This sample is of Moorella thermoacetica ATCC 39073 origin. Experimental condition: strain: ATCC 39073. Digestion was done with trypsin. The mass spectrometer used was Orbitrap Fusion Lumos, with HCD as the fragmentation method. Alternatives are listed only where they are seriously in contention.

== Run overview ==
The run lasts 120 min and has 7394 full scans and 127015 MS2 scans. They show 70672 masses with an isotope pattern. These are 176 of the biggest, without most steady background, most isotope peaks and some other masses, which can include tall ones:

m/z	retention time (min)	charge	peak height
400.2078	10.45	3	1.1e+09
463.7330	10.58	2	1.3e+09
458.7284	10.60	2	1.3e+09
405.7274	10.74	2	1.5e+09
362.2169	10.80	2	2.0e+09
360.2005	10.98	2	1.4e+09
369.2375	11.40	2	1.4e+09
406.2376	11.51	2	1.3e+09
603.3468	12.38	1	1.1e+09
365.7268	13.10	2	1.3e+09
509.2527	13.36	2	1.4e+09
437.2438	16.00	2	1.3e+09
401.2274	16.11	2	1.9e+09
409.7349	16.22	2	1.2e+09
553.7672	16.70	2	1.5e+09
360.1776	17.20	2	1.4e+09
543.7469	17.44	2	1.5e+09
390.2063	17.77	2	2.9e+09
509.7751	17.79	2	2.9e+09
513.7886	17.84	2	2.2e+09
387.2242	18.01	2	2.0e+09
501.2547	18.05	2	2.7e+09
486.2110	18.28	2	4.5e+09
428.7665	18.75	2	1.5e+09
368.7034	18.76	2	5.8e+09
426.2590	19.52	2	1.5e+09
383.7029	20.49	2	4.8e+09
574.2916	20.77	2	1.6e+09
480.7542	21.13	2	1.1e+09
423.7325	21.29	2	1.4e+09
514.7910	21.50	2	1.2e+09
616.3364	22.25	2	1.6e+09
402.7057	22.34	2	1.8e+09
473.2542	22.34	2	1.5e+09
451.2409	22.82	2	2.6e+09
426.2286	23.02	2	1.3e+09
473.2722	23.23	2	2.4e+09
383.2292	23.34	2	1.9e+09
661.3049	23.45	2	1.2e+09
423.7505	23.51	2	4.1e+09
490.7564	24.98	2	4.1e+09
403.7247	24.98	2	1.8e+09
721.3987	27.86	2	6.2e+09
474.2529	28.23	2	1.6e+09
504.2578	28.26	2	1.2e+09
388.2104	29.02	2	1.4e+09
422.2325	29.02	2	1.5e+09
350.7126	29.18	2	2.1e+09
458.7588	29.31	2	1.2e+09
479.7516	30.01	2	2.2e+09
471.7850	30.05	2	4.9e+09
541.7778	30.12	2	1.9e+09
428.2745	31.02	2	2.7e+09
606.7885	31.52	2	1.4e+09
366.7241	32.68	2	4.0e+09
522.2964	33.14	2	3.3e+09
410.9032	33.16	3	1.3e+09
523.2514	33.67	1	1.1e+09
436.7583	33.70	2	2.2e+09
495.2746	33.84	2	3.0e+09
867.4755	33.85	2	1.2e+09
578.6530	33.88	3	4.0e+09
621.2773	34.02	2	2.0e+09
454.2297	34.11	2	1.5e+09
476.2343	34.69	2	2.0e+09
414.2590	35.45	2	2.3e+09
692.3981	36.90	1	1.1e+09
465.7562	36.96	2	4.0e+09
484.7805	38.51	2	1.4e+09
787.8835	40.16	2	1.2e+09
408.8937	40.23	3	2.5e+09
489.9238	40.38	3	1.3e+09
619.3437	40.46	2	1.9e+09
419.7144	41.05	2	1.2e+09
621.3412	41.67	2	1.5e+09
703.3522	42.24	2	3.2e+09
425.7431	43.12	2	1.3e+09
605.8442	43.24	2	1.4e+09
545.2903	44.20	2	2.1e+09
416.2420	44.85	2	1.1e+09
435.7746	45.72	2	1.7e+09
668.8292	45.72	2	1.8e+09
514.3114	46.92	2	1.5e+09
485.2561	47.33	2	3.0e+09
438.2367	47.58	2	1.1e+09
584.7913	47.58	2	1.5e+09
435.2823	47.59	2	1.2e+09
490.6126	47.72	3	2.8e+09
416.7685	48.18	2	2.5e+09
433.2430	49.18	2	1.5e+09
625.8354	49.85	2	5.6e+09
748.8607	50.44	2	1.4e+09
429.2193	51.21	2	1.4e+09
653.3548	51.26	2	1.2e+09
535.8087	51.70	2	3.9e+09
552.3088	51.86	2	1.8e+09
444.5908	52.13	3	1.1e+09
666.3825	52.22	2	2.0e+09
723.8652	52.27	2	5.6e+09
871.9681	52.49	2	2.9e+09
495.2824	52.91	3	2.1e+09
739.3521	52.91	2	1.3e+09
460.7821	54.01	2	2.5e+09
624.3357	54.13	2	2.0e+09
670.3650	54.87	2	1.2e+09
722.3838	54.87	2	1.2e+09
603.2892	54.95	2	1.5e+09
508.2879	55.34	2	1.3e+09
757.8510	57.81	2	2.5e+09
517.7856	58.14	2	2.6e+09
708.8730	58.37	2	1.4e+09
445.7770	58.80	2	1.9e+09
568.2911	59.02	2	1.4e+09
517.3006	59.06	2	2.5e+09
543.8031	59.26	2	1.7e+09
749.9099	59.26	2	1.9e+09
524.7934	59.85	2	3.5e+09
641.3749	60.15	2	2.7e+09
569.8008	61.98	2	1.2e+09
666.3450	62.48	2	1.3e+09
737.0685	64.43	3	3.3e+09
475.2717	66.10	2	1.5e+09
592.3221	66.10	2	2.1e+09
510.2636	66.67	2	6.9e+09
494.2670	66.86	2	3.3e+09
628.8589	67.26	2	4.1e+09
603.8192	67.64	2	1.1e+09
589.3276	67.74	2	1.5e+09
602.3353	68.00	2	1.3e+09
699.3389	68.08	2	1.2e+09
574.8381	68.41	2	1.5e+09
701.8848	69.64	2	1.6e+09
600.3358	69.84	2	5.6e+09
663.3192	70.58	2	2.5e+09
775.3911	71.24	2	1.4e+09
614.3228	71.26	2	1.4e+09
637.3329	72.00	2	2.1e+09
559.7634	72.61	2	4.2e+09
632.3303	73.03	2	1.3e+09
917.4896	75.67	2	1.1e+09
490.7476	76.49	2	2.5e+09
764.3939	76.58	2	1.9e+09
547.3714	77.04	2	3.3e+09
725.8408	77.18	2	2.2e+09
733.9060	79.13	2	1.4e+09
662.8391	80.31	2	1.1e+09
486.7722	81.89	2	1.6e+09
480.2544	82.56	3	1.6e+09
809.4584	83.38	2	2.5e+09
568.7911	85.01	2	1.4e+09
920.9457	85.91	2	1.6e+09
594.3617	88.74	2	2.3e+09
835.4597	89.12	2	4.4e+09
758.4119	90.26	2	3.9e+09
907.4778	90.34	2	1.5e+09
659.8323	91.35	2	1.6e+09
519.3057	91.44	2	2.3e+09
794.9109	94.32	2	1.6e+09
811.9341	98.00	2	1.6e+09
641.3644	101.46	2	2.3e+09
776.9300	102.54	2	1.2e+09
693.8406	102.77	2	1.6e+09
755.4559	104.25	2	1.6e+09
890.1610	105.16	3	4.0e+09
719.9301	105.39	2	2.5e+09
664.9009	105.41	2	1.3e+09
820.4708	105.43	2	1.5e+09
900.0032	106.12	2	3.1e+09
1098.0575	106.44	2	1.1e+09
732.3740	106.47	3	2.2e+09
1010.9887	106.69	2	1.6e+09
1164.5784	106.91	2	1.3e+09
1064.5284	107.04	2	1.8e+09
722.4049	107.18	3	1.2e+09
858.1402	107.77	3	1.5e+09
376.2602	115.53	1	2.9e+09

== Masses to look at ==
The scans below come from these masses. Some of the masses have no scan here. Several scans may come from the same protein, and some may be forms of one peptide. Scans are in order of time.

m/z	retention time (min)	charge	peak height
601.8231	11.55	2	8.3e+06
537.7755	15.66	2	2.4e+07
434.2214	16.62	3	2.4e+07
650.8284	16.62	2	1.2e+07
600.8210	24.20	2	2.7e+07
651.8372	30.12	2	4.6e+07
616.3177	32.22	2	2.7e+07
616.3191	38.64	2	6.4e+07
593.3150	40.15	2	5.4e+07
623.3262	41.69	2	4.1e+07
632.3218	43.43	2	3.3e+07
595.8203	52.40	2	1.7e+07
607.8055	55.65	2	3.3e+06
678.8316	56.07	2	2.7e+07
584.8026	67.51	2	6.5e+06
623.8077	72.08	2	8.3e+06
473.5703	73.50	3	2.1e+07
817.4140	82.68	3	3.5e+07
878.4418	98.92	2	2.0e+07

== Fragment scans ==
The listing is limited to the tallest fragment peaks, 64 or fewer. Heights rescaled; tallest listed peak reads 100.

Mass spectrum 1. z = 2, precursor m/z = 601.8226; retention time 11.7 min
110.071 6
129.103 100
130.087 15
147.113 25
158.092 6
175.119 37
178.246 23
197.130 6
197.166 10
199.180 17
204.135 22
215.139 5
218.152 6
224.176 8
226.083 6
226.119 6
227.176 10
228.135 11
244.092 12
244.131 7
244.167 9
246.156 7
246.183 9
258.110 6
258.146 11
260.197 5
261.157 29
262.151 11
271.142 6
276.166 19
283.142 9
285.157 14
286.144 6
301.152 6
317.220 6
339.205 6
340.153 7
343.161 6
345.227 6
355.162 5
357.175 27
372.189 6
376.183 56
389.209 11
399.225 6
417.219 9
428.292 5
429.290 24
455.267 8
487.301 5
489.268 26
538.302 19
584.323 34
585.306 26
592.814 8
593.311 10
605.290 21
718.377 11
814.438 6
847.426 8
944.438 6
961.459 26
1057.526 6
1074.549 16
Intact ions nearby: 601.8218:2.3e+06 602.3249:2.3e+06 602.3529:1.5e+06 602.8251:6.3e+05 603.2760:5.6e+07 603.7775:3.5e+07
Peptide matches:
1. KLNEISENQK, 50%
2. KINEISENQK, 50%
The sequence fits with Ile and with Leu.
Source protein: Apolipoprotein A1/A4/E domain protein (Moth_0730, Q2RKJ1)
Peak annotations (first sequence): 129.103 y1-H2O, 130.087 y1-NH3, 147.113 y1, 224.176 b2-H2O, 258.146 y2-NH3, 339.205 b3-NH3, 372.189 y3-NH3, 389.209 y3, 592.814 p-H2O++, 593.311 p-NH3++, 605.290 y5, 718.377 y6, 814.438 b7, 847.426 y7, 944.438 y8-NH3, 961.459 y8, 1057.526 y9-NH3, 1074.549 y9

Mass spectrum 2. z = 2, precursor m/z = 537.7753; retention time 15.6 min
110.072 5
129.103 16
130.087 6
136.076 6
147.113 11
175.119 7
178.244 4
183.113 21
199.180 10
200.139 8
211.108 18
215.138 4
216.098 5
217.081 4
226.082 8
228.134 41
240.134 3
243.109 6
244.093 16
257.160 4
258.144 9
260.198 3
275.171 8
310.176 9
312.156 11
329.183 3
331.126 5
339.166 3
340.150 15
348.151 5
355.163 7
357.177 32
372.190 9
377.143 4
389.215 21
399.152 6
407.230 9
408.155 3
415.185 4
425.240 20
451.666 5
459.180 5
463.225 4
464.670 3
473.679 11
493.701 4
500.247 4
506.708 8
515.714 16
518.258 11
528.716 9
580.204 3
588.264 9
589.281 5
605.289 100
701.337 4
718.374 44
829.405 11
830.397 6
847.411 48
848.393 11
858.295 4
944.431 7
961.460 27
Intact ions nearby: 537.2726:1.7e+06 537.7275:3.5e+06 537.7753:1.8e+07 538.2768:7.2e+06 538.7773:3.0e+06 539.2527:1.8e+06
Peptide matches:
1. LNEISENQK, 50%
2. INEISENQK, 50%
The sequence fits with Ile and with Leu.
Source protein: Apolipoprotein A1/A4/E domain protein (Moth_0730, Q2RKJ1)
Peak annotations (first sequence): 129.103 y1-H2O, 130.087 y1-NH3, 147.113 y1, 200.139 a2, 211.108 b2-NH3, 216.098 internal-NE-CO, 217.081 internal-SE, 226.082 internal-NE-H2O, 228.134 b2, 243.109 internal-NQ, 244.093 internal-NE, 257.160 y2-H2O, 258.144 y2-NH3, 275.171 y2, 329.183 a3, 331.126 internal-SEN, 339.166 b3-H2O, 340.150 b3-NH3, 357.177 b3, 372.190 y3-NH3, 389.215 y3, 500.247 y4-H2O, 518.258 y4, 588.264 y5-NH3, 605.289 y5, 718.374 y6, 829.405 y7-H2O, 830.397 y7-NH3, 847.411 y7, 944.431 y8-NH3, 961.460 y8

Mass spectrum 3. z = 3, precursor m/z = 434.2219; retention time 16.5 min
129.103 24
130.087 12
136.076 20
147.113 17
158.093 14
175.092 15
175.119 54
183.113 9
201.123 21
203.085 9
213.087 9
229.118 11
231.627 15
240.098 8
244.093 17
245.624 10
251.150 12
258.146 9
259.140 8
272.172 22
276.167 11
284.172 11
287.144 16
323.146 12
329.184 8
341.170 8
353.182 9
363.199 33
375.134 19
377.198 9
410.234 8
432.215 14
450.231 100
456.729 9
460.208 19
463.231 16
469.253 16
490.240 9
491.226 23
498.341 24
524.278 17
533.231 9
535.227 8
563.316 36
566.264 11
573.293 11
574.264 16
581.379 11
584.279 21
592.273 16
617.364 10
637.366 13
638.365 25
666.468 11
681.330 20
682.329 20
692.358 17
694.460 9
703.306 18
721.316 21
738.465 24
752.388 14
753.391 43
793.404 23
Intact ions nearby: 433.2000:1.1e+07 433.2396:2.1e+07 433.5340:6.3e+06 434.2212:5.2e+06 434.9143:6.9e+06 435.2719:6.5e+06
Peptide matches:
1. QELHTEISSTR, 99%
Source protein: Apolipoprotein A1/A4/E domain protein (Moth_0730, Q2RKJ1)
Peak annotations: 158.093 y1-NH3, 175.119 y1, 240.098 b2-H2O, 245.624 b4-H2O++, 259.140 y2-NH3, 276.167 y2, 353.182 b3-H2O, 363.199 y3, 450.231 y4, 456.729 y8-H2O++, 490.240 b4-H2O, 491.226 b4-NH3, 563.316 y5, 592.273 b5-NH3, 692.358 y6, 721.316 b6-NH3, 793.404 y7
Likely interfering peptide: GHQHLIGSVVQK [z=3] - 147.113 y1, 323.146 b3, 460.208 b4, 573.293 b5, 617.364 y6

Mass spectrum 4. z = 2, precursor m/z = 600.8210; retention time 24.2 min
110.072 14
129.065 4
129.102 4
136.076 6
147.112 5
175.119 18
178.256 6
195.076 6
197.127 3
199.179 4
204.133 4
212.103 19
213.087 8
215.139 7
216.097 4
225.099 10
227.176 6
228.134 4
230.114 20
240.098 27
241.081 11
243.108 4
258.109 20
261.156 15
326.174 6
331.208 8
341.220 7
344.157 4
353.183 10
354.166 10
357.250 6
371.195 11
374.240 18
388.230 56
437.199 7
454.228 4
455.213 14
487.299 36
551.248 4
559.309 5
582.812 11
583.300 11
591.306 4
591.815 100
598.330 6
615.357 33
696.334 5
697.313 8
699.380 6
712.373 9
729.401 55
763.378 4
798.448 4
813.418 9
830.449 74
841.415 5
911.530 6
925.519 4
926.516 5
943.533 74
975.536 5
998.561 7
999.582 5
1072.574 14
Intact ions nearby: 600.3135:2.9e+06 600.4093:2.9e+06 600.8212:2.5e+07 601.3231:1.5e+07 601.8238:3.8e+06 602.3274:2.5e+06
Peptide matches:
1. QELTNQVGGVR, 99%
Source protein: Apolipoprotein A1/A4/E domain protein (Moth_0730, Q2RKJ1)
Peak annotations: 175.119 y1, 197.127 internal-LT-H2O, 215.139 internal-LT, 216.097 internal-TN, 228.134 internal-QV, 230.114 a2, 240.098 b2-H2O, 241.081 b2-NH3, 243.108 internal-NQ, 258.109 b2, 331.208 y3, 344.157 internal-TNQ, 353.183 b3-H2O, 354.166 b3-NH3, 371.195 b3, 388.230 y4, 454.228 b4-H2O, 455.213 b4-NH3, 487.299 y5, 591.815 p-H2O++, 598.330 y6-NH3, 615.357 y6, 696.334 b6-H2O, 697.313 b6-NH3, 712.373 y7-NH3, 729.401 y7, 813.418 b7, 830.449 y8, 925.519 y9-H2O, 943.533 y9, 1072.574 y10

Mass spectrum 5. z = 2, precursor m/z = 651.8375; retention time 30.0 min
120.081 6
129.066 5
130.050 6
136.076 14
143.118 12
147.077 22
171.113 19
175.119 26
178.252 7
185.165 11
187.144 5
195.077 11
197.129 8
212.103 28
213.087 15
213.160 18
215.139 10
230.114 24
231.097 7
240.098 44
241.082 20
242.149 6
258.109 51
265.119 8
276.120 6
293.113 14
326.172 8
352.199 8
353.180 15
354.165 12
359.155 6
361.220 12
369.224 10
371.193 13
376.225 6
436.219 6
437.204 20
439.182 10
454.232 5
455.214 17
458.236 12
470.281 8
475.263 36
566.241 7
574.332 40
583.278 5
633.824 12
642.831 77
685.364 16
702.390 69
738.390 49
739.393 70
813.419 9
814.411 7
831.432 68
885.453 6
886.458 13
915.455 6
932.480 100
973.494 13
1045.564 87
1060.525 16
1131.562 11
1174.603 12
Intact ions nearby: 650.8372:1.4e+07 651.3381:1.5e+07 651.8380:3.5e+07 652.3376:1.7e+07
Peptide matches:
1. QELTEQVNSVR, 99%
Source protein: Apolipoprotein A1/A4/E domain protein (Moth_0730, Q2RKJ1)
Peak annotations: 175.119 y1, 187.144 internal-LT-CO, 197.129 internal-LT-H2O, 213.087 internal-TE-H2O, 215.139 internal-LT, 230.114 a2, 231.097 internal-TE, 240.098 b2-H2O, 241.082 b2-NH3, 258.109 b2, 353.180 b3-H2O, 354.165 b3-NH3, 359.155 internal-TEQ, 361.220 y3, 371.193 b3, 454.232 b4-H2O, 455.214 b4-NH3, 458.236 y4-NH3, 475.263 y4, 574.332 y5, 583.278 b5-H2O, 642.831 p-H2O++, 685.364 y6-NH3, 702.390 y6, 813.419 y7-H2O, 814.411 y7-NH3, 831.432 y7, 915.455 y8-NH3, 932.480 y8, 1045.564 y9, 1174.603 y10
Likely interfering peptide: VAASSFPGSQPPR [z=2] - 171.113 b2, 242.149 b3, 369.224 y3, 738.390 y7, 885.453 y8

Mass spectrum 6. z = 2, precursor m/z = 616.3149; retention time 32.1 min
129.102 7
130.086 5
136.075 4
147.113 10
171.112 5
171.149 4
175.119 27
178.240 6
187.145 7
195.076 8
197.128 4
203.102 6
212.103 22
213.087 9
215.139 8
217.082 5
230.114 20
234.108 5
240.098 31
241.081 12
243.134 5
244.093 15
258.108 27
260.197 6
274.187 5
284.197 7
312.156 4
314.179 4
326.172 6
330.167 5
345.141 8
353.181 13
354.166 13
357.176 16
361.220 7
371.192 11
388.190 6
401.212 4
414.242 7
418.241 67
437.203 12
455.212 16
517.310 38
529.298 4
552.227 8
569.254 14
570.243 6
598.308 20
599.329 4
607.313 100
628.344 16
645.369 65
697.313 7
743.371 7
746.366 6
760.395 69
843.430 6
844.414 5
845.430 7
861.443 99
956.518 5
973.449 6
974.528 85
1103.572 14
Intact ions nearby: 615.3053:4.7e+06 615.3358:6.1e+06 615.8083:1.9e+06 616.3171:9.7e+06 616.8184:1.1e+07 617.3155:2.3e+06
Peptide matches:
1. QELTDQVGSVR, 90%
Source protein: Apolipoprotein A1/A4/E domain protein (Moth_0730, Q2RKJ1)
Peak annotations: 175.119 y1, 187.145 internal-LT-CO, 197.128 internal-LT-H2O, 215.139 internal-LT, 217.082 internal-TD, 230.114 a2, 240.098 b2-H2O, 241.081 b2-NH3, 243.134 internal-EL, 244.093 internal-DQ, 258.108 b2, 274.187 y2, 312.156 internal-LTD-H2O, 314.179 y6-H2O++, 330.167 internal-LTD, 345.141 internal-TDQ, 353.181 b3-H2O, 354.166 b3-NH3, 361.220 y3, 371.192 b3, 401.212 y4-NH3, 418.241 y4, 455.212 b4-NH3, 517.310 y5, 569.254 b5-H2O, 570.243 b5-NH3, 607.313 p-H2O++, 628.344 y6-NH3, 645.369 y6, 697.313 b6-H2O, 743.371 y7-NH3, 760.395 y7, 843.430 y8-H2O, 844.414 y8-NH3, 861.443 y8, 956.518 y9-H2O, 974.528 y9, 1103.572 y10

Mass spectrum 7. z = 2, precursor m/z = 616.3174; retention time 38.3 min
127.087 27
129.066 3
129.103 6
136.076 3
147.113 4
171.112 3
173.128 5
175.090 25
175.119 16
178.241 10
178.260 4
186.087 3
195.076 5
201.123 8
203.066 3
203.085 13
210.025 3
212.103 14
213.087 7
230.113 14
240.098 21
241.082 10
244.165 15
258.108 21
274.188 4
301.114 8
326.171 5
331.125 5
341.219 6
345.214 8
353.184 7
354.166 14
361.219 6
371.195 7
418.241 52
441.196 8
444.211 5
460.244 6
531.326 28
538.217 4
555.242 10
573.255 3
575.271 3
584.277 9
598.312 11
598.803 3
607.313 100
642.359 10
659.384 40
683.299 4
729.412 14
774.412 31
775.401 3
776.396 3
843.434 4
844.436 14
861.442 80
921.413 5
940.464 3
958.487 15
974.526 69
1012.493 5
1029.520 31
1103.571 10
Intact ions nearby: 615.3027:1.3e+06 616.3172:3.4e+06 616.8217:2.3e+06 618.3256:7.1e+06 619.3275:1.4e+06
Peptide matches:
1. QELSDQIGSVR, 99%
Source protein: Apolipoprotein A1/A4/E domain protein (Moth_0730, Q2RKJ1)
Peak annotations: 171.112 internal-IG, 173.128 internal-LS-CO, 175.119 y1, 201.123 internal-LS, 203.066 internal-SD, 230.113 a2, 240.098 b2-H2O, 241.082 b2-NH3, 258.108 b2, 274.188 y2, 331.125 internal-SDQ, 353.184 b3-H2O, 354.166 b3-NH3, 361.219 y3, 371.195 b3, 418.241 y4, 441.196 b4-NH3, 444.211 internal-LSDQ, 531.326 y5, 555.242 b5-H2O, 573.255 b5, 607.313 p-H2O++, 642.359 y6-NH3, 659.384 y6, 683.299 b6-H2O, 774.412 y7, 843.434 y8-H2O, 861.442 y8, 974.526 y9, 1103.571 y10

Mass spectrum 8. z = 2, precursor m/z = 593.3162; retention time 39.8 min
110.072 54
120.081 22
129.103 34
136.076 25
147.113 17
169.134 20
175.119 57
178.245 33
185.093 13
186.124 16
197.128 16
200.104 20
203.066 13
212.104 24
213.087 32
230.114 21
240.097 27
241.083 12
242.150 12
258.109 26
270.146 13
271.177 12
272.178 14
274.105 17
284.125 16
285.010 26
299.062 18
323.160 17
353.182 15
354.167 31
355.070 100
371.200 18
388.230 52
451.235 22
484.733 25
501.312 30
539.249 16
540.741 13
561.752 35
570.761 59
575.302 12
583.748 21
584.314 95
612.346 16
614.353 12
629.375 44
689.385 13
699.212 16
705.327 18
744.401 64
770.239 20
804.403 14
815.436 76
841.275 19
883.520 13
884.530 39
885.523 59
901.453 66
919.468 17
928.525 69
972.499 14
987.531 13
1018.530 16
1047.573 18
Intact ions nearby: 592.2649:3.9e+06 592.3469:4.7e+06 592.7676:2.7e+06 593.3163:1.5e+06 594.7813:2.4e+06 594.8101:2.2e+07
Peptide matches:
1. QELADQIGGVR, 99%
Source protein: Apolipoprotein A1/A4/E domain protein (Moth_0730, Q2RKJ1)
Peak annotations: 175.119 y1, 230.114 a2, 240.097 b2-H2O, 241.083 b2-NH3, 258.109 b2, 353.182 b3-H2O, 354.167 b3-NH3, 371.200 y4-NH3, 388.230 y4, 501.312 y5, 539.249 b5-H2O, 584.314 p-H2O++, 612.346 y6-NH3, 629.375 y6, 744.401 y7, 815.436 y8, 928.525 y9

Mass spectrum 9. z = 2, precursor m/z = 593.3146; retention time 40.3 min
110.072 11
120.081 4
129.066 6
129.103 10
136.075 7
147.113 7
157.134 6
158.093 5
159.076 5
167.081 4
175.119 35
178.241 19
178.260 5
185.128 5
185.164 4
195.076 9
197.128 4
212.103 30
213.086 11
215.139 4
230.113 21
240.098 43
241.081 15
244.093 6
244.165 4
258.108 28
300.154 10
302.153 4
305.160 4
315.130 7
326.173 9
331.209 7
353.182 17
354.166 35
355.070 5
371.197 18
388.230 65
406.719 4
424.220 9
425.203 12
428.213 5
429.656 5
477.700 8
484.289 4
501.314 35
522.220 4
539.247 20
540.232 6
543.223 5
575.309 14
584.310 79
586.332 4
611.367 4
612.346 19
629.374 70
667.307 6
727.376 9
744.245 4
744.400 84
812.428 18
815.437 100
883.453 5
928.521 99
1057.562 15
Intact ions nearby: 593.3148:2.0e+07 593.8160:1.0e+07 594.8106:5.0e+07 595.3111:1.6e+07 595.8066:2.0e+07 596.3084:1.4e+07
The same precursor as scan 8 and at about the same time. Recurring here: that scan's b2, y1, y4, y5, y6, y7, y8 and y9.
Peptide matches:
1. QELADQIGGVR, 99%
Source protein: Apolipoprotein A1/A4/E domain protein (Moth_0730, Q2RKJ1)
Peak annotations: 157.134 internal-LA-CO, 158.093 y1-NH3, 175.119 y1, 185.128 internal-LA, 230.113 a2, 240.098 b2-H2O, 241.081 b2-NH3, 244.093 internal-DQ, 258.108 b2, 300.154 internal-LAD, 315.130 internal-ADQ, 331.209 y3, 353.182 b3-H2O, 354.166 b3-NH3, 371.197 b3, 388.230 y4, 424.220 b4-H2O, 425.203 b4-NH3, 428.213 internal-LADQ, 484.289 y5-NH3, 501.314 y5, 539.247 b5-H2O, 540.232 b5-NH3, 584.310 p-H2O++, 612.346 y6-NH3, 629.374 y6, 667.307 b6-H2O, 727.376 y7-NH3, 744.400 y7, 815.437 y8, 928.521 y9, 1057.562 y10

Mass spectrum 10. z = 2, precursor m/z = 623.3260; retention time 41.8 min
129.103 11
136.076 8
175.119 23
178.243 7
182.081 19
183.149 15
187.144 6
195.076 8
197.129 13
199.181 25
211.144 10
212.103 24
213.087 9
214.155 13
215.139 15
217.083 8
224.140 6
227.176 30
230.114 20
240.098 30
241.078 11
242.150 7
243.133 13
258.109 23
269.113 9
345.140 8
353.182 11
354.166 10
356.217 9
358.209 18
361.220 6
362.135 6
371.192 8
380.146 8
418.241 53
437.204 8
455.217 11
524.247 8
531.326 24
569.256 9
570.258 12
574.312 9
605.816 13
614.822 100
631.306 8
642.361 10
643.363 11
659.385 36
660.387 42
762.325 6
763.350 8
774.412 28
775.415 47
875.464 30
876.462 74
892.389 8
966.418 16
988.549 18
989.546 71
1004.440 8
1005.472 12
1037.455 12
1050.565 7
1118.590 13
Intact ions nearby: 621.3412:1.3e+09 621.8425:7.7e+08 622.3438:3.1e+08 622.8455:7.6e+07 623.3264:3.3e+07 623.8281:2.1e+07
Peptide matches:
1. QELTDQIGSVR, 99%
Source protein: Apolipoprotein A1/A4/E domain protein (Moth_0730, Q2RKJ1)
Peak annotations: 175.119 y1, 230.114 a2, 240.098 b2-H2O, 258.109 b2, 345.140 internal-TDQ, 353.182 b3-H2O, 354.166 b3-NH3, 361.220 y3, 371.192 b3, 418.241 y4, 455.217 b4-NH3, 531.326 y5, 569.256 b5-H2O, 642.361 y6-NH3, 659.385 y6, 774.412 y7, 875.464 y8, 988.549 y9

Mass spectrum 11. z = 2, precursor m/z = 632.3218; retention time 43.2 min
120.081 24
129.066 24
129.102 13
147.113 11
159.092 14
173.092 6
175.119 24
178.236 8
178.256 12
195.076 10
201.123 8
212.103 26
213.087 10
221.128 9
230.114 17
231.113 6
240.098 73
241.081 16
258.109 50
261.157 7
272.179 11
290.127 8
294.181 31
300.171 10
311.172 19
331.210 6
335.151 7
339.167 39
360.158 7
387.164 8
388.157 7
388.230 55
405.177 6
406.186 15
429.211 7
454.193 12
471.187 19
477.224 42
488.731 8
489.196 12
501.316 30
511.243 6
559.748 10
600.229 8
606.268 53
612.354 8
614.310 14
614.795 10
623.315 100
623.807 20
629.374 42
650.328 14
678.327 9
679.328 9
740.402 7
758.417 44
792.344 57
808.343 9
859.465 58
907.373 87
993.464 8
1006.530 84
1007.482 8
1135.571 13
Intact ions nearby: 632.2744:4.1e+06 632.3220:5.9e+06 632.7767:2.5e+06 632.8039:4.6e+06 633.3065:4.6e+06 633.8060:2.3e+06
Peptide matches:
1. QEFTEQIGGVR, 99%
Source protein: Apolipoprotein A1/A4/E domain protein (Moth_0730, Q2RKJ1)
Peak annotations: 120.081 imm(F), 175.119 y1, 230.114 a2, 240.098 b2-H2O, 241.081 b2-NH3, 258.109 b2, 331.210 y3, 387.164 b3-H2O, 388.230 y4, 405.177 b3, 489.196 b4-NH3, 501.316 y5, 612.354 y6-NH3, 623.315 p-H2O++, 623.807 p-NH3++, 629.374 y6, 740.402 y7-H2O, 758.417 y7, 859.465 y8, 1006.530 y9, 1135.571 y10
Likely interfering peptide: EQVDWEAAC[Carbamidomethyl]R [z=2] - 335.151 y2, 406.186 y3, 477.224 y4, 606.268 y5, 792.344 y6, 907.373 y7

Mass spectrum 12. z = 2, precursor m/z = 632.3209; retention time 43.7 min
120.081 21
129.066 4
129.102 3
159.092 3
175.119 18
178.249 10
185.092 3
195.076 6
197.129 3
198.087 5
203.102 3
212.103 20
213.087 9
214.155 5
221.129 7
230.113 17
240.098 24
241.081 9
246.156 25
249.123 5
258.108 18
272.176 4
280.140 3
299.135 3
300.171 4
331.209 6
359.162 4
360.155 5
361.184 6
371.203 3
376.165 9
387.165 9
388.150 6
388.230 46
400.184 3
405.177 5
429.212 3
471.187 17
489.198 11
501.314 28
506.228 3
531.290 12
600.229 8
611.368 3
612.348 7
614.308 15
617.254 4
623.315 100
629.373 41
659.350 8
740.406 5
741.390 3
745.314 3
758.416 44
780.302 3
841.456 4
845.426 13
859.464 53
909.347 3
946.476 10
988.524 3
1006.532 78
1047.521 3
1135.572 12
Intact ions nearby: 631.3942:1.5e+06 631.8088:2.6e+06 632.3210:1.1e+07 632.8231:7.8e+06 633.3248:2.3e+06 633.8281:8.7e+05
Same precursor as scan 11. Shared peaks include scan 11's y3, y4, y5, y6, y7, y8, y9 and y10.
Peptide matches:
1. QEFTEQIGGVR, 99%
Source protein: Apolipoprotein A1/A4/E domain protein (Moth_0730, Q2RKJ1)
Peak annotations: 120.081 imm(F), 175.119 y1, 221.129 internal-FT-CO, 230.113 a2, 240.098 b2-H2O, 241.081 b2-NH3, 249.123 internal-FT, 258.108 b2, 331.209 y3, 371.203 y4-NH3, 387.165 b3-H2O, 388.150 b3-NH3, 388.230 y4, 405.177 b3, 489.198 b4-NH3, 501.314 y5, 506.228 b4, 612.348 y6-NH3, 617.254 b5-H2O, 623.315 p-H2O++, 629.373 y6, 740.406 y7-H2O, 741.390 y7-NH3, 745.314 b6-H2O, 758.416 y7, 841.456 y8-H2O, 859.464 y8, 988.524 y9-H2O, 1006.532 y9, 1135.572 y10

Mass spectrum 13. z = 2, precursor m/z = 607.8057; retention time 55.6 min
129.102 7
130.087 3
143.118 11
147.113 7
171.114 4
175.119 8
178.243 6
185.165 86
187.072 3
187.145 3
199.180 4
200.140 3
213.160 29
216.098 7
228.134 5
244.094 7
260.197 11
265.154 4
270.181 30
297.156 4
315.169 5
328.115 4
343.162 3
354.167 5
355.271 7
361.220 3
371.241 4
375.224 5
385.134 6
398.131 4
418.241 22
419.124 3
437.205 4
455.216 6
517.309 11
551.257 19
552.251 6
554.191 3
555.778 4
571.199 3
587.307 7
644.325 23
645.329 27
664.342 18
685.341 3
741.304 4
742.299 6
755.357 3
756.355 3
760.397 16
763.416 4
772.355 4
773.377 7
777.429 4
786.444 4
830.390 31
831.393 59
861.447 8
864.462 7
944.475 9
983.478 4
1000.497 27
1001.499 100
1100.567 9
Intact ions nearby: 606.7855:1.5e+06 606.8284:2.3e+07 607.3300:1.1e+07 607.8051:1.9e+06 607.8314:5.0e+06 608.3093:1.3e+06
Against scan 6, this peptide measures about 17.02 Da lighter. Shared peaks include that scan's y1, y3, y4, y5, y7 and y8. Shifted by that mass: that scan's b3 to 354.167.
Peptide matches:
1. [Gln->pyro-Glu]-QELTDQVGSVR, 90%
Source protein: Apolipoprotein A1/A4/E domain protein (Moth_0730, Q2RKJ1)
Peak annotations: 175.119 y1, 354.167 b3, 361.220 y3, 418.241 y4, 437.205 b4-H2O, 455.216 b4, 517.309 y5, 760.397 y7, 861.447 y8
Likely interfering peptide: LVGLGEGPDDLK [z=2] - 147.113 y1, 213.160 b2, 260.197 y2, 270.181 b3, 375.224 y3, 587.307 y5, 644.325 y6, 830.390 y8, 1000.497 y10

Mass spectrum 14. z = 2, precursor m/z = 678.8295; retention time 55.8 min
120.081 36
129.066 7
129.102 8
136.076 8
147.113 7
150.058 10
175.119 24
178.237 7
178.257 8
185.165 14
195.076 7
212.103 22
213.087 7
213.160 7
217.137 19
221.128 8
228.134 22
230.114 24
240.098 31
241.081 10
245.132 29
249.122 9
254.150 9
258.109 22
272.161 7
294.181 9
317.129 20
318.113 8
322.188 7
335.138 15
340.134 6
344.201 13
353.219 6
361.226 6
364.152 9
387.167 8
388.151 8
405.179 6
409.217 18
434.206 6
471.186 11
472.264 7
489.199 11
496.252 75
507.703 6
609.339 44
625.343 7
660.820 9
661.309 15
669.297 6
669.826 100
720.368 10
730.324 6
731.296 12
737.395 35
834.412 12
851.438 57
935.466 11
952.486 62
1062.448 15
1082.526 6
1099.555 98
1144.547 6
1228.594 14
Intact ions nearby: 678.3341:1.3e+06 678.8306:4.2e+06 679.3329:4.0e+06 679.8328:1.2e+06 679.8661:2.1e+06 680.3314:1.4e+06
Peptide matches:
1. QEFTNQISSFR, 99%
Source protein: Apolipoprotein A1/A4/E domain protein (Moth_0730, Q2RKJ1)
Peak annotations: 120.081 imm(F), 175.119 y1, 221.128 internal-FT-CO, 230.114 a2, 240.098 b2-H2O, 241.081 b2-NH3, 249.122 internal-FT, 258.109 b2, 322.188 y2, 387.167 b3-H2O, 388.151 b3-NH3, 405.179 b3, 409.217 y3, 489.199 b4-NH3, 496.252 y4, 609.339 y5, 669.826 p-H2O++, 720.368 y6-NH3, 731.296 b6-NH3, 737.395 y6, 834.412 y7-NH3, 851.438 y7, 935.466 y8-NH3, 952.486 y8, 1082.526 y9-NH3, 1099.555 y9, 1228.594 y10

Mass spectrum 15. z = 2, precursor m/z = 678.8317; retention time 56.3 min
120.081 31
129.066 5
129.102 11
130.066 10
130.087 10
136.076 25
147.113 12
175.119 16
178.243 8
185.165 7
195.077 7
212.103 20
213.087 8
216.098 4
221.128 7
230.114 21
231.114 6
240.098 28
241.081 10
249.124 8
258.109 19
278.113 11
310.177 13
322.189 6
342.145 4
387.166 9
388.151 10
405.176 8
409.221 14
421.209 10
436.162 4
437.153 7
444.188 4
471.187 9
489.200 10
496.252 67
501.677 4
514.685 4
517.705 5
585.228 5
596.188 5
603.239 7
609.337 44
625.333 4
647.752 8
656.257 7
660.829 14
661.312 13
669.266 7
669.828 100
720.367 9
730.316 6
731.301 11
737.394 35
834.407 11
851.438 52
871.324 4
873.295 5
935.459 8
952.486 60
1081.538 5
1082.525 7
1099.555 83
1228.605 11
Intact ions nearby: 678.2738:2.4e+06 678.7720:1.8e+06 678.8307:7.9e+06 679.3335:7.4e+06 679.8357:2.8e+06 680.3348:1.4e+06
Same precursor as scan 14. The peaks in common include that scan's y3, y4, y5, y6, y7, y8, y9 and y10.
Peptide matches:
1. QEFTNQISSFR, 99%
Source protein: Apolipoprotein A1/A4/E domain protein (Moth_0730, Q2RKJ1)
Peak annotations: 120.081 imm(F), 175.119 y1, 216.098 internal-TN, 221.128 internal-FT-CO, 230.114 a2, 231.114 internal-FT-H2O, 240.098 b2-H2O, 241.081 b2-NH3, 249.124 internal-FT, 258.109 b2, 322.189 y2, 387.166 b3-H2O, 388.151 b3-NH3, 405.176 b3, 409.221 y3, 489.200 b4-NH3, 496.252 y4, 603.239 b5-NH3, 609.337 y5, 669.828 p-H2O++, 720.367 y6-NH3, 730.316 b6-H2O, 731.301 b6-NH3, 737.394 y6, 834.407 y7-NH3, 851.438 y7, 935.459 y8-NH3, 952.486 y8, 1081.538 y9-H2O, 1082.525 y9-NH3, 1099.555 y9, 1228.605 y10

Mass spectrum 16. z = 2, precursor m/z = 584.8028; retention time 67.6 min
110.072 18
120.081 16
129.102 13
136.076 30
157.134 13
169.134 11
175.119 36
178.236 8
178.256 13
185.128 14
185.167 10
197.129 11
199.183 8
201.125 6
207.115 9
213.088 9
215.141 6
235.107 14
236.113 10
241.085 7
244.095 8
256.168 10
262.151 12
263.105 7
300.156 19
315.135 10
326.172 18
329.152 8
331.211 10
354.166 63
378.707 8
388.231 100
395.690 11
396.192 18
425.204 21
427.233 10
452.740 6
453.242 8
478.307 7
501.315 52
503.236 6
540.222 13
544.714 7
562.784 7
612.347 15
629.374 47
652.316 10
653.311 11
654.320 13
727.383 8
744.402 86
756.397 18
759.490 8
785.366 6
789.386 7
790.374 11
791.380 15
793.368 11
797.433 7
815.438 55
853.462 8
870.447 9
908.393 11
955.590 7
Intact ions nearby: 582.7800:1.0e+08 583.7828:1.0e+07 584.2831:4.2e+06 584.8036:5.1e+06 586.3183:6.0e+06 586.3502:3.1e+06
Against scan 9, this peptide measures about 17.02 Da lighter. Recurring here: that scan's y1, y3, y4, y5, y6, y7 and y8. Moved by the same mass: that scan's b2 to 241.085, b3 to 354.166.
Peptide matches:
1. [Gln->pyro-Glu]-QELADQIGGVR, 99%
Source protein: Apolipoprotein A1/A4/E domain protein (Moth_0730, Q2RKJ1)
Peak annotations: 157.134 internal-LA-CO, 175.119 y1, 185.128 internal-LA, 213.088 a2, 241.085 b2, 244.095 internal-DQ, 300.156 internal-LAD, 326.172 a3, 331.211 y3, 354.166 b3, 388.231 y4, 425.204 b4, 501.315 y5, 612.347 y6-NH3, 629.374 y6, 744.402 y7, 797.433 y8-H2O, 815.438 y8

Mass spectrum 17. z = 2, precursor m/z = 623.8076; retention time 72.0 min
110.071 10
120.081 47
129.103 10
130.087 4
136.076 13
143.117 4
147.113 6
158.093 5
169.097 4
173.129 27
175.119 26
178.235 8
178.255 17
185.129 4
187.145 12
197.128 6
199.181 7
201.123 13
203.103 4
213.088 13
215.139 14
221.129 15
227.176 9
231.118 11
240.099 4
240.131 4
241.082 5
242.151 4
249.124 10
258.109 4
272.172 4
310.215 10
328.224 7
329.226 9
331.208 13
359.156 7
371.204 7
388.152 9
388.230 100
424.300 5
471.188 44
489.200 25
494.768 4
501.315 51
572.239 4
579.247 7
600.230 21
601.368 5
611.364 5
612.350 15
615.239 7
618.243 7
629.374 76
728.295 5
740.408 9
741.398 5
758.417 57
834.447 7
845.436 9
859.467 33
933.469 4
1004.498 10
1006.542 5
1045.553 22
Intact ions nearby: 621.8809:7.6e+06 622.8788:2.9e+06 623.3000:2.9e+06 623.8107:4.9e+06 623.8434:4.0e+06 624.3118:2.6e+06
Compared with scan 12, the neutral mass is about 17.03 Da lighter. Recurring here: scan 12's y1, y3, y4, y5, y6, y7, y8 and y9. Shifted by that mass: scan 12's b2 to 241.082, b3 to 388.152, b4 to 489.200.
Peptide matches:
1. [Gln->pyro-Glu]-QEFTEQIGGVR, 99%
Source protein: Apolipoprotein A1/A4/E domain protein (Moth_0730, Q2RKJ1)
Peak annotations: 120.081 imm(F), 158.093 y1-NH3, 175.119 y1, 213.088 a2, 221.129 internal-FT-CO, 240.099 internal-EQ-H2O, 241.082 b2, 242.151 internal-QI, 249.124 internal-FT, 258.109 internal-EQ, 331.208 y3, 359.156 internal-TEQ, 371.204 y4-NH3, 388.152 b3, 388.230 y4, 471.188 b4-H2O, 489.200 b4, 494.768 y9-H2O++, 501.315 y5, 600.230 b5-H2O, 612.350 y6-NH3, 618.243 b5, 629.374 y6, 728.295 b6-H2O, 740.408 y7-H2O, 741.398 y7-NH3, 758.417 y7, 859.467 y8, 1006.542 y9

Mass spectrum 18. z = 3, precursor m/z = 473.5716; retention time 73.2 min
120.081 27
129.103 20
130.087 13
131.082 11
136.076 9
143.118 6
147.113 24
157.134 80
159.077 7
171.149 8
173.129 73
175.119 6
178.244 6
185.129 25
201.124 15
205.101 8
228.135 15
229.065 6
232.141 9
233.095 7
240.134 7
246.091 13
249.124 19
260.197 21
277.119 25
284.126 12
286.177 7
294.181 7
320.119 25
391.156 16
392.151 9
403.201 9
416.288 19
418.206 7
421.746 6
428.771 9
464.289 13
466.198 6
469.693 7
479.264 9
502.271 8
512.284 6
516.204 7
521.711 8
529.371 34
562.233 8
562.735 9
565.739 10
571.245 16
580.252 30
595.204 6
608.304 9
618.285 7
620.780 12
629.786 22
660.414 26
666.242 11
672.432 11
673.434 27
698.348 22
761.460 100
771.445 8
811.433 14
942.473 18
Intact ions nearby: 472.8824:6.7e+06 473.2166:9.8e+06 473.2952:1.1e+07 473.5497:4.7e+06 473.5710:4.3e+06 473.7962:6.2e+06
Peptide matches:
1. SIFEMLGEHEVK, 99%
Source protein: Apolipoprotein A1/A4/E domain protein (Moth_0730, Q2RKJ1)
Peak annotations: 120.081 imm(F), 129.103 y1-H2O, 130.087 y1-NH3, 147.113 y1, 173.129 a2, 201.124 b2, 512.284 y4, 698.348 y6, 811.433 y7, 942.473 y8
Likely interfering peptide: ALTMLGVLK [z=2] - 185.129 b2, 260.197 y2, 286.177 b3, 416.288 y4, 529.371 y5, 660.414 y6, 761.460 y7

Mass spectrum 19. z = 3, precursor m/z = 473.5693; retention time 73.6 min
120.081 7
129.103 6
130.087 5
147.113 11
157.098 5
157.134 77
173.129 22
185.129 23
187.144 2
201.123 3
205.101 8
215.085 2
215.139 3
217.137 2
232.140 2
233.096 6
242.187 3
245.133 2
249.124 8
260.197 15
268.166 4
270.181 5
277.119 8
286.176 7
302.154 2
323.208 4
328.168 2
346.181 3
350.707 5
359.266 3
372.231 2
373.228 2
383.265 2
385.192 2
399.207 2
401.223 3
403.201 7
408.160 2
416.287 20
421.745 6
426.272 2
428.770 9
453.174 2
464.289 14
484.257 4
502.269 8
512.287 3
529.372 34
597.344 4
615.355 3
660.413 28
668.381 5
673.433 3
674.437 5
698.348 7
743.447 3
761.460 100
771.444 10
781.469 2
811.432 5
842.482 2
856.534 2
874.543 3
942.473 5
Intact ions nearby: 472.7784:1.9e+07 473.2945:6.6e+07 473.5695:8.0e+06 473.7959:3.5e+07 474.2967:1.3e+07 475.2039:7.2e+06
Same precursor as scan 18 and at about the same time. Recurring here: that scan's b2, y1, y4, y6, y7 and y8.
Peptide matches:
1. SIFEMLGEHEVK, 90%
Source protein: Apolipoprotein A1/A4/E domain protein (Moth_0730, Q2RKJ1)
Peak annotations: 120.081 imm(F), 129.103 y1-H2O, 130.087 y1-NH3, 147.113 y1, 173.129 a2, 201.123 b2, 512.287 y4, 698.348 y6, 811.432 y7, 942.473 y8
Likely interfering peptide: ALTMLGVLK [z=2] - 185.129 b2, 260.197 y2, 286.176 b3, 359.266 y3, 416.287 y4, 529.372 y5, 660.413 y6, 761.460 y7, 874.543 y8

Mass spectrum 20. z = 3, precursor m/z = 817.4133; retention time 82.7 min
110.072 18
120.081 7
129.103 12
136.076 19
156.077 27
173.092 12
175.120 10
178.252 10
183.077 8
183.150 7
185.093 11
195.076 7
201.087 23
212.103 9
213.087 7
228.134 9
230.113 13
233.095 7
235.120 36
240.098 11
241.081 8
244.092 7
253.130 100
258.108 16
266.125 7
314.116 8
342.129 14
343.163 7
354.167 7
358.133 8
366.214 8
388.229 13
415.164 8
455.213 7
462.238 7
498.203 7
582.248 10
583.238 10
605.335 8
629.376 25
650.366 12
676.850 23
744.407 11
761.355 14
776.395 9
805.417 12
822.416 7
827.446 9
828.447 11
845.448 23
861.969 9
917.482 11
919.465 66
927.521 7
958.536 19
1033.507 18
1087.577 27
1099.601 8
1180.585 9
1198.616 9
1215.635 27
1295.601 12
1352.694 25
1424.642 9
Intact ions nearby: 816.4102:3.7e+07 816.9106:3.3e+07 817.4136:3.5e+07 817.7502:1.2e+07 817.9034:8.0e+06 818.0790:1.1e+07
Peptide matches:
1. QELNDQIASVHQELTDQIGGVR, 99%
Source protein: Apolipoprotein A1/A4/E domain protein (Moth_0730, Q2RKJ1)
Peak annotations: 110.072 imm(H), 175.120 y1, 228.134 internal-IGG, 230.113 a2, 240.098 b2-H2O, 241.081 b2-NH3, 258.108 b2, 343.163 internal-LND, 354.167 b3-NH3, 358.133 internal-NDQ, 388.229 y4, 582.248 b5-H2O, 583.238 b5-NH3, 629.376 y6, 676.850 y12++, 744.407 y7, 805.417 y15++, 827.446 y8-H2O, 845.448 y8, 861.969 y16++, 917.482 y17-NH3++, 958.536 y9, 1087.577 y10, 1198.616 y11-NH3, 1215.635 y11, 1352.694 y12

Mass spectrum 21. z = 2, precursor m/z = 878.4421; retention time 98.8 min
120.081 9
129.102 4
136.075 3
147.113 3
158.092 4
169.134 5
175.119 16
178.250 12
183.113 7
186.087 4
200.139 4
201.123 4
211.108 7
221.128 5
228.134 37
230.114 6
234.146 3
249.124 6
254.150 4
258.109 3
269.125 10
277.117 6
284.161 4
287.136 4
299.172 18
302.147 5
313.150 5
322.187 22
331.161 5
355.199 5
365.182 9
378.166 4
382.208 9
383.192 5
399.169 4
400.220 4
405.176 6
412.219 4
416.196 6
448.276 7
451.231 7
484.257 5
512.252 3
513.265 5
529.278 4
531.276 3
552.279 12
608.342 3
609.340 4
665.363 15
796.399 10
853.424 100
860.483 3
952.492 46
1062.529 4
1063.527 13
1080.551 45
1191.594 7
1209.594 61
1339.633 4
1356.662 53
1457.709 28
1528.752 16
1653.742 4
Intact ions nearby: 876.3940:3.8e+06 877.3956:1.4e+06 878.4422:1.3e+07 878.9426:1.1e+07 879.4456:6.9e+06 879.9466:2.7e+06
Peptide matches:
1. LNATFEQVGMLTEFR, 99%
Source protein: Apolipoprotein A1/A4/E domain protein (Moth_0730, Q2RKJ1)
Peak annotations: 120.081 imm(F), 158.092 y1-NH3, 175.119 y1, 186.087 internal-NA, 200.139 a2, 211.108 b2-NH3, 221.128 internal-TF-CO, 228.134 b2, 230.114 internal-EQ-CO, 249.124 internal-TF, 258.109 internal-EQ, 269.125 internal-NAT-H2O, 277.117 internal-FE, 287.136 internal-NAT, 299.172 b3, 322.187 y2, 378.166 internal-TFE, 382.208 b4-H2O, 383.192 b4-NH3, 400.220 b4, 405.176 internal-FEQ, 416.196 internal-QVGM, 451.231 y3, 529.278 b5-H2O, 552.279 y4, 665.363 y5, 796.399 y6, 853.424 y7, 952.492 y8, 1063.527 y9-NH3, 1080.551 y9, 1191.594 y10-H2O, 1209.594 y10, 1339.633 y11-NH3, 1356.662 y11, 1457.709 y12, 1528.752 y13

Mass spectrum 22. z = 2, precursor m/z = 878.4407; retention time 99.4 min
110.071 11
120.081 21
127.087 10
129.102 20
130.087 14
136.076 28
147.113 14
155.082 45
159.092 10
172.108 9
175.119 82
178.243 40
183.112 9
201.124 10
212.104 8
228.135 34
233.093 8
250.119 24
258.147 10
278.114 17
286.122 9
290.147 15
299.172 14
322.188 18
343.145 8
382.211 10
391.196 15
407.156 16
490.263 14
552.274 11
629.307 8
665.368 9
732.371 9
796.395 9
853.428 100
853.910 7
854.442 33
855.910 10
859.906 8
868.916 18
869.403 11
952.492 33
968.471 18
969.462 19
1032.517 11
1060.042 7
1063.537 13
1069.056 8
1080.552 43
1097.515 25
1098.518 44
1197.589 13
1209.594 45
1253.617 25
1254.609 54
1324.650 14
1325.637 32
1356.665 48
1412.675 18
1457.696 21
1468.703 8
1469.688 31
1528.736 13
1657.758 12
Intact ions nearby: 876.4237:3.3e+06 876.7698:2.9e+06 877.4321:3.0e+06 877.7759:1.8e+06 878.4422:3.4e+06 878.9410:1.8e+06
Same precursor as scan 21. The peaks in common include that scan's y6, y7, y8, y9, y10, y11, y12 and y13.
Peptide matches:
1. LNATFEQVGMLTEFR, 99%
Source protein: Apolipoprotein A1/A4/E domain protein (Moth_0730, Q2RKJ1)
Peak annotations: 120.081 imm(F), 175.119 y1, 228.135 b2, 299.172 b3, 322.188 y2, 382.211 b4-H2O, 552.274 y4, 665.368 y5, 796.395 y6, 853.428 y7, 952.492 y8, 1063.537 y9-NH3, 1080.552 y9, 1209.594 y10, 1356.665 y11, 1457.696 y12, 1528.736 y13

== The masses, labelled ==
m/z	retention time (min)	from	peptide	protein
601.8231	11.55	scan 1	KLNEISENQK (I or L uncertain)	Apolipoprotein A1/A4/E domain protein (Q2RKJ1)
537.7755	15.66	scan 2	LNEISENQK (I or L uncertain)	Apolipoprotein A1/A4/E domain protein (Q2RKJ1)
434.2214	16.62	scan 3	QELHTEISSTR	Apolipoprotein A1/A4/E domain protein (Q2RKJ1)
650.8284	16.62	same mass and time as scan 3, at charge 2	QELHTEISSTR	Apolipoprotein A1/A4/E domain protein (Q2RKJ1)
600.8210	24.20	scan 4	QELTNQVGGVR	Apolipoprotein A1/A4/E domain protein (Q2RKJ1)
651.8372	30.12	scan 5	QELTEQVNSVR	Apolipoprotein A1/A4/E domain protein (Q2RKJ1)
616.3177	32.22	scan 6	QELTDQVGSVR	Apolipoprotein A1/A4/E domain protein (Q2RKJ1)
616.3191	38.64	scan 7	QELSDQIGSVR	Apolipoprotein A1/A4/E domain protein (Q2RKJ1)
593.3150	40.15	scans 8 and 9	QELADQIGGVR	Apolipoprotein A1/A4/E domain protein (Q2RKJ1)
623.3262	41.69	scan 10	QELTDQIGSVR	Apolipoprotein A1/A4/E domain protein (Q2RKJ1)
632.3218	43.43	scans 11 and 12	QEFTEQIGGVR	Apolipoprotein A1/A4/E domain protein (Q2RKJ1)
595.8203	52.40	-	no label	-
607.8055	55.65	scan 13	[Gln->pyro-Glu]-QELTDQVGSVR	Apolipoprotein A1/A4/E domain protein (Q2RKJ1)
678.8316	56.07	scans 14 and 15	QEFTNQISSFR	Apolipoprotein A1/A4/E domain protein (Q2RKJ1)
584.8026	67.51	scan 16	[Gln->pyro-Glu]-QELADQIGGVR	Apolipoprotein A1/A4/E domain protein (Q2RKJ1)
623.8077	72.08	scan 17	[Gln->pyro-Glu]-QEFTEQIGGVR	Apolipoprotein A1/A4/E domain protein (Q2RKJ1)
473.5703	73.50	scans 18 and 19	SIFEMLGEHEVK	Apolipoprotein A1/A4/E domain protein (Q2RKJ1)
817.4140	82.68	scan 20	QELNDQIASVHQELTDQIGGVR	Apolipoprotein A1/A4/E domain protein (Q2RKJ1)
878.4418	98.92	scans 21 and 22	LNATFEQVGMLTEFR	Apolipoprotein A1/A4/E domain protein (Q2RKJ1)

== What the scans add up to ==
- Scans 1, 2, 3, 4, 5, 6, 7, 8, 9, 10, 11, 12, 13, 14, 15, 16, 17, 18, 19, 20, 21 and 22: 14 peptides of Apolipoprotein A1/A4/E domain protein (Moth_0730, Q2RKJ1). These scans cover residues 24-56, 68-122, 134-144, 156-177, 191-205 and 211-232 of its 242 residues.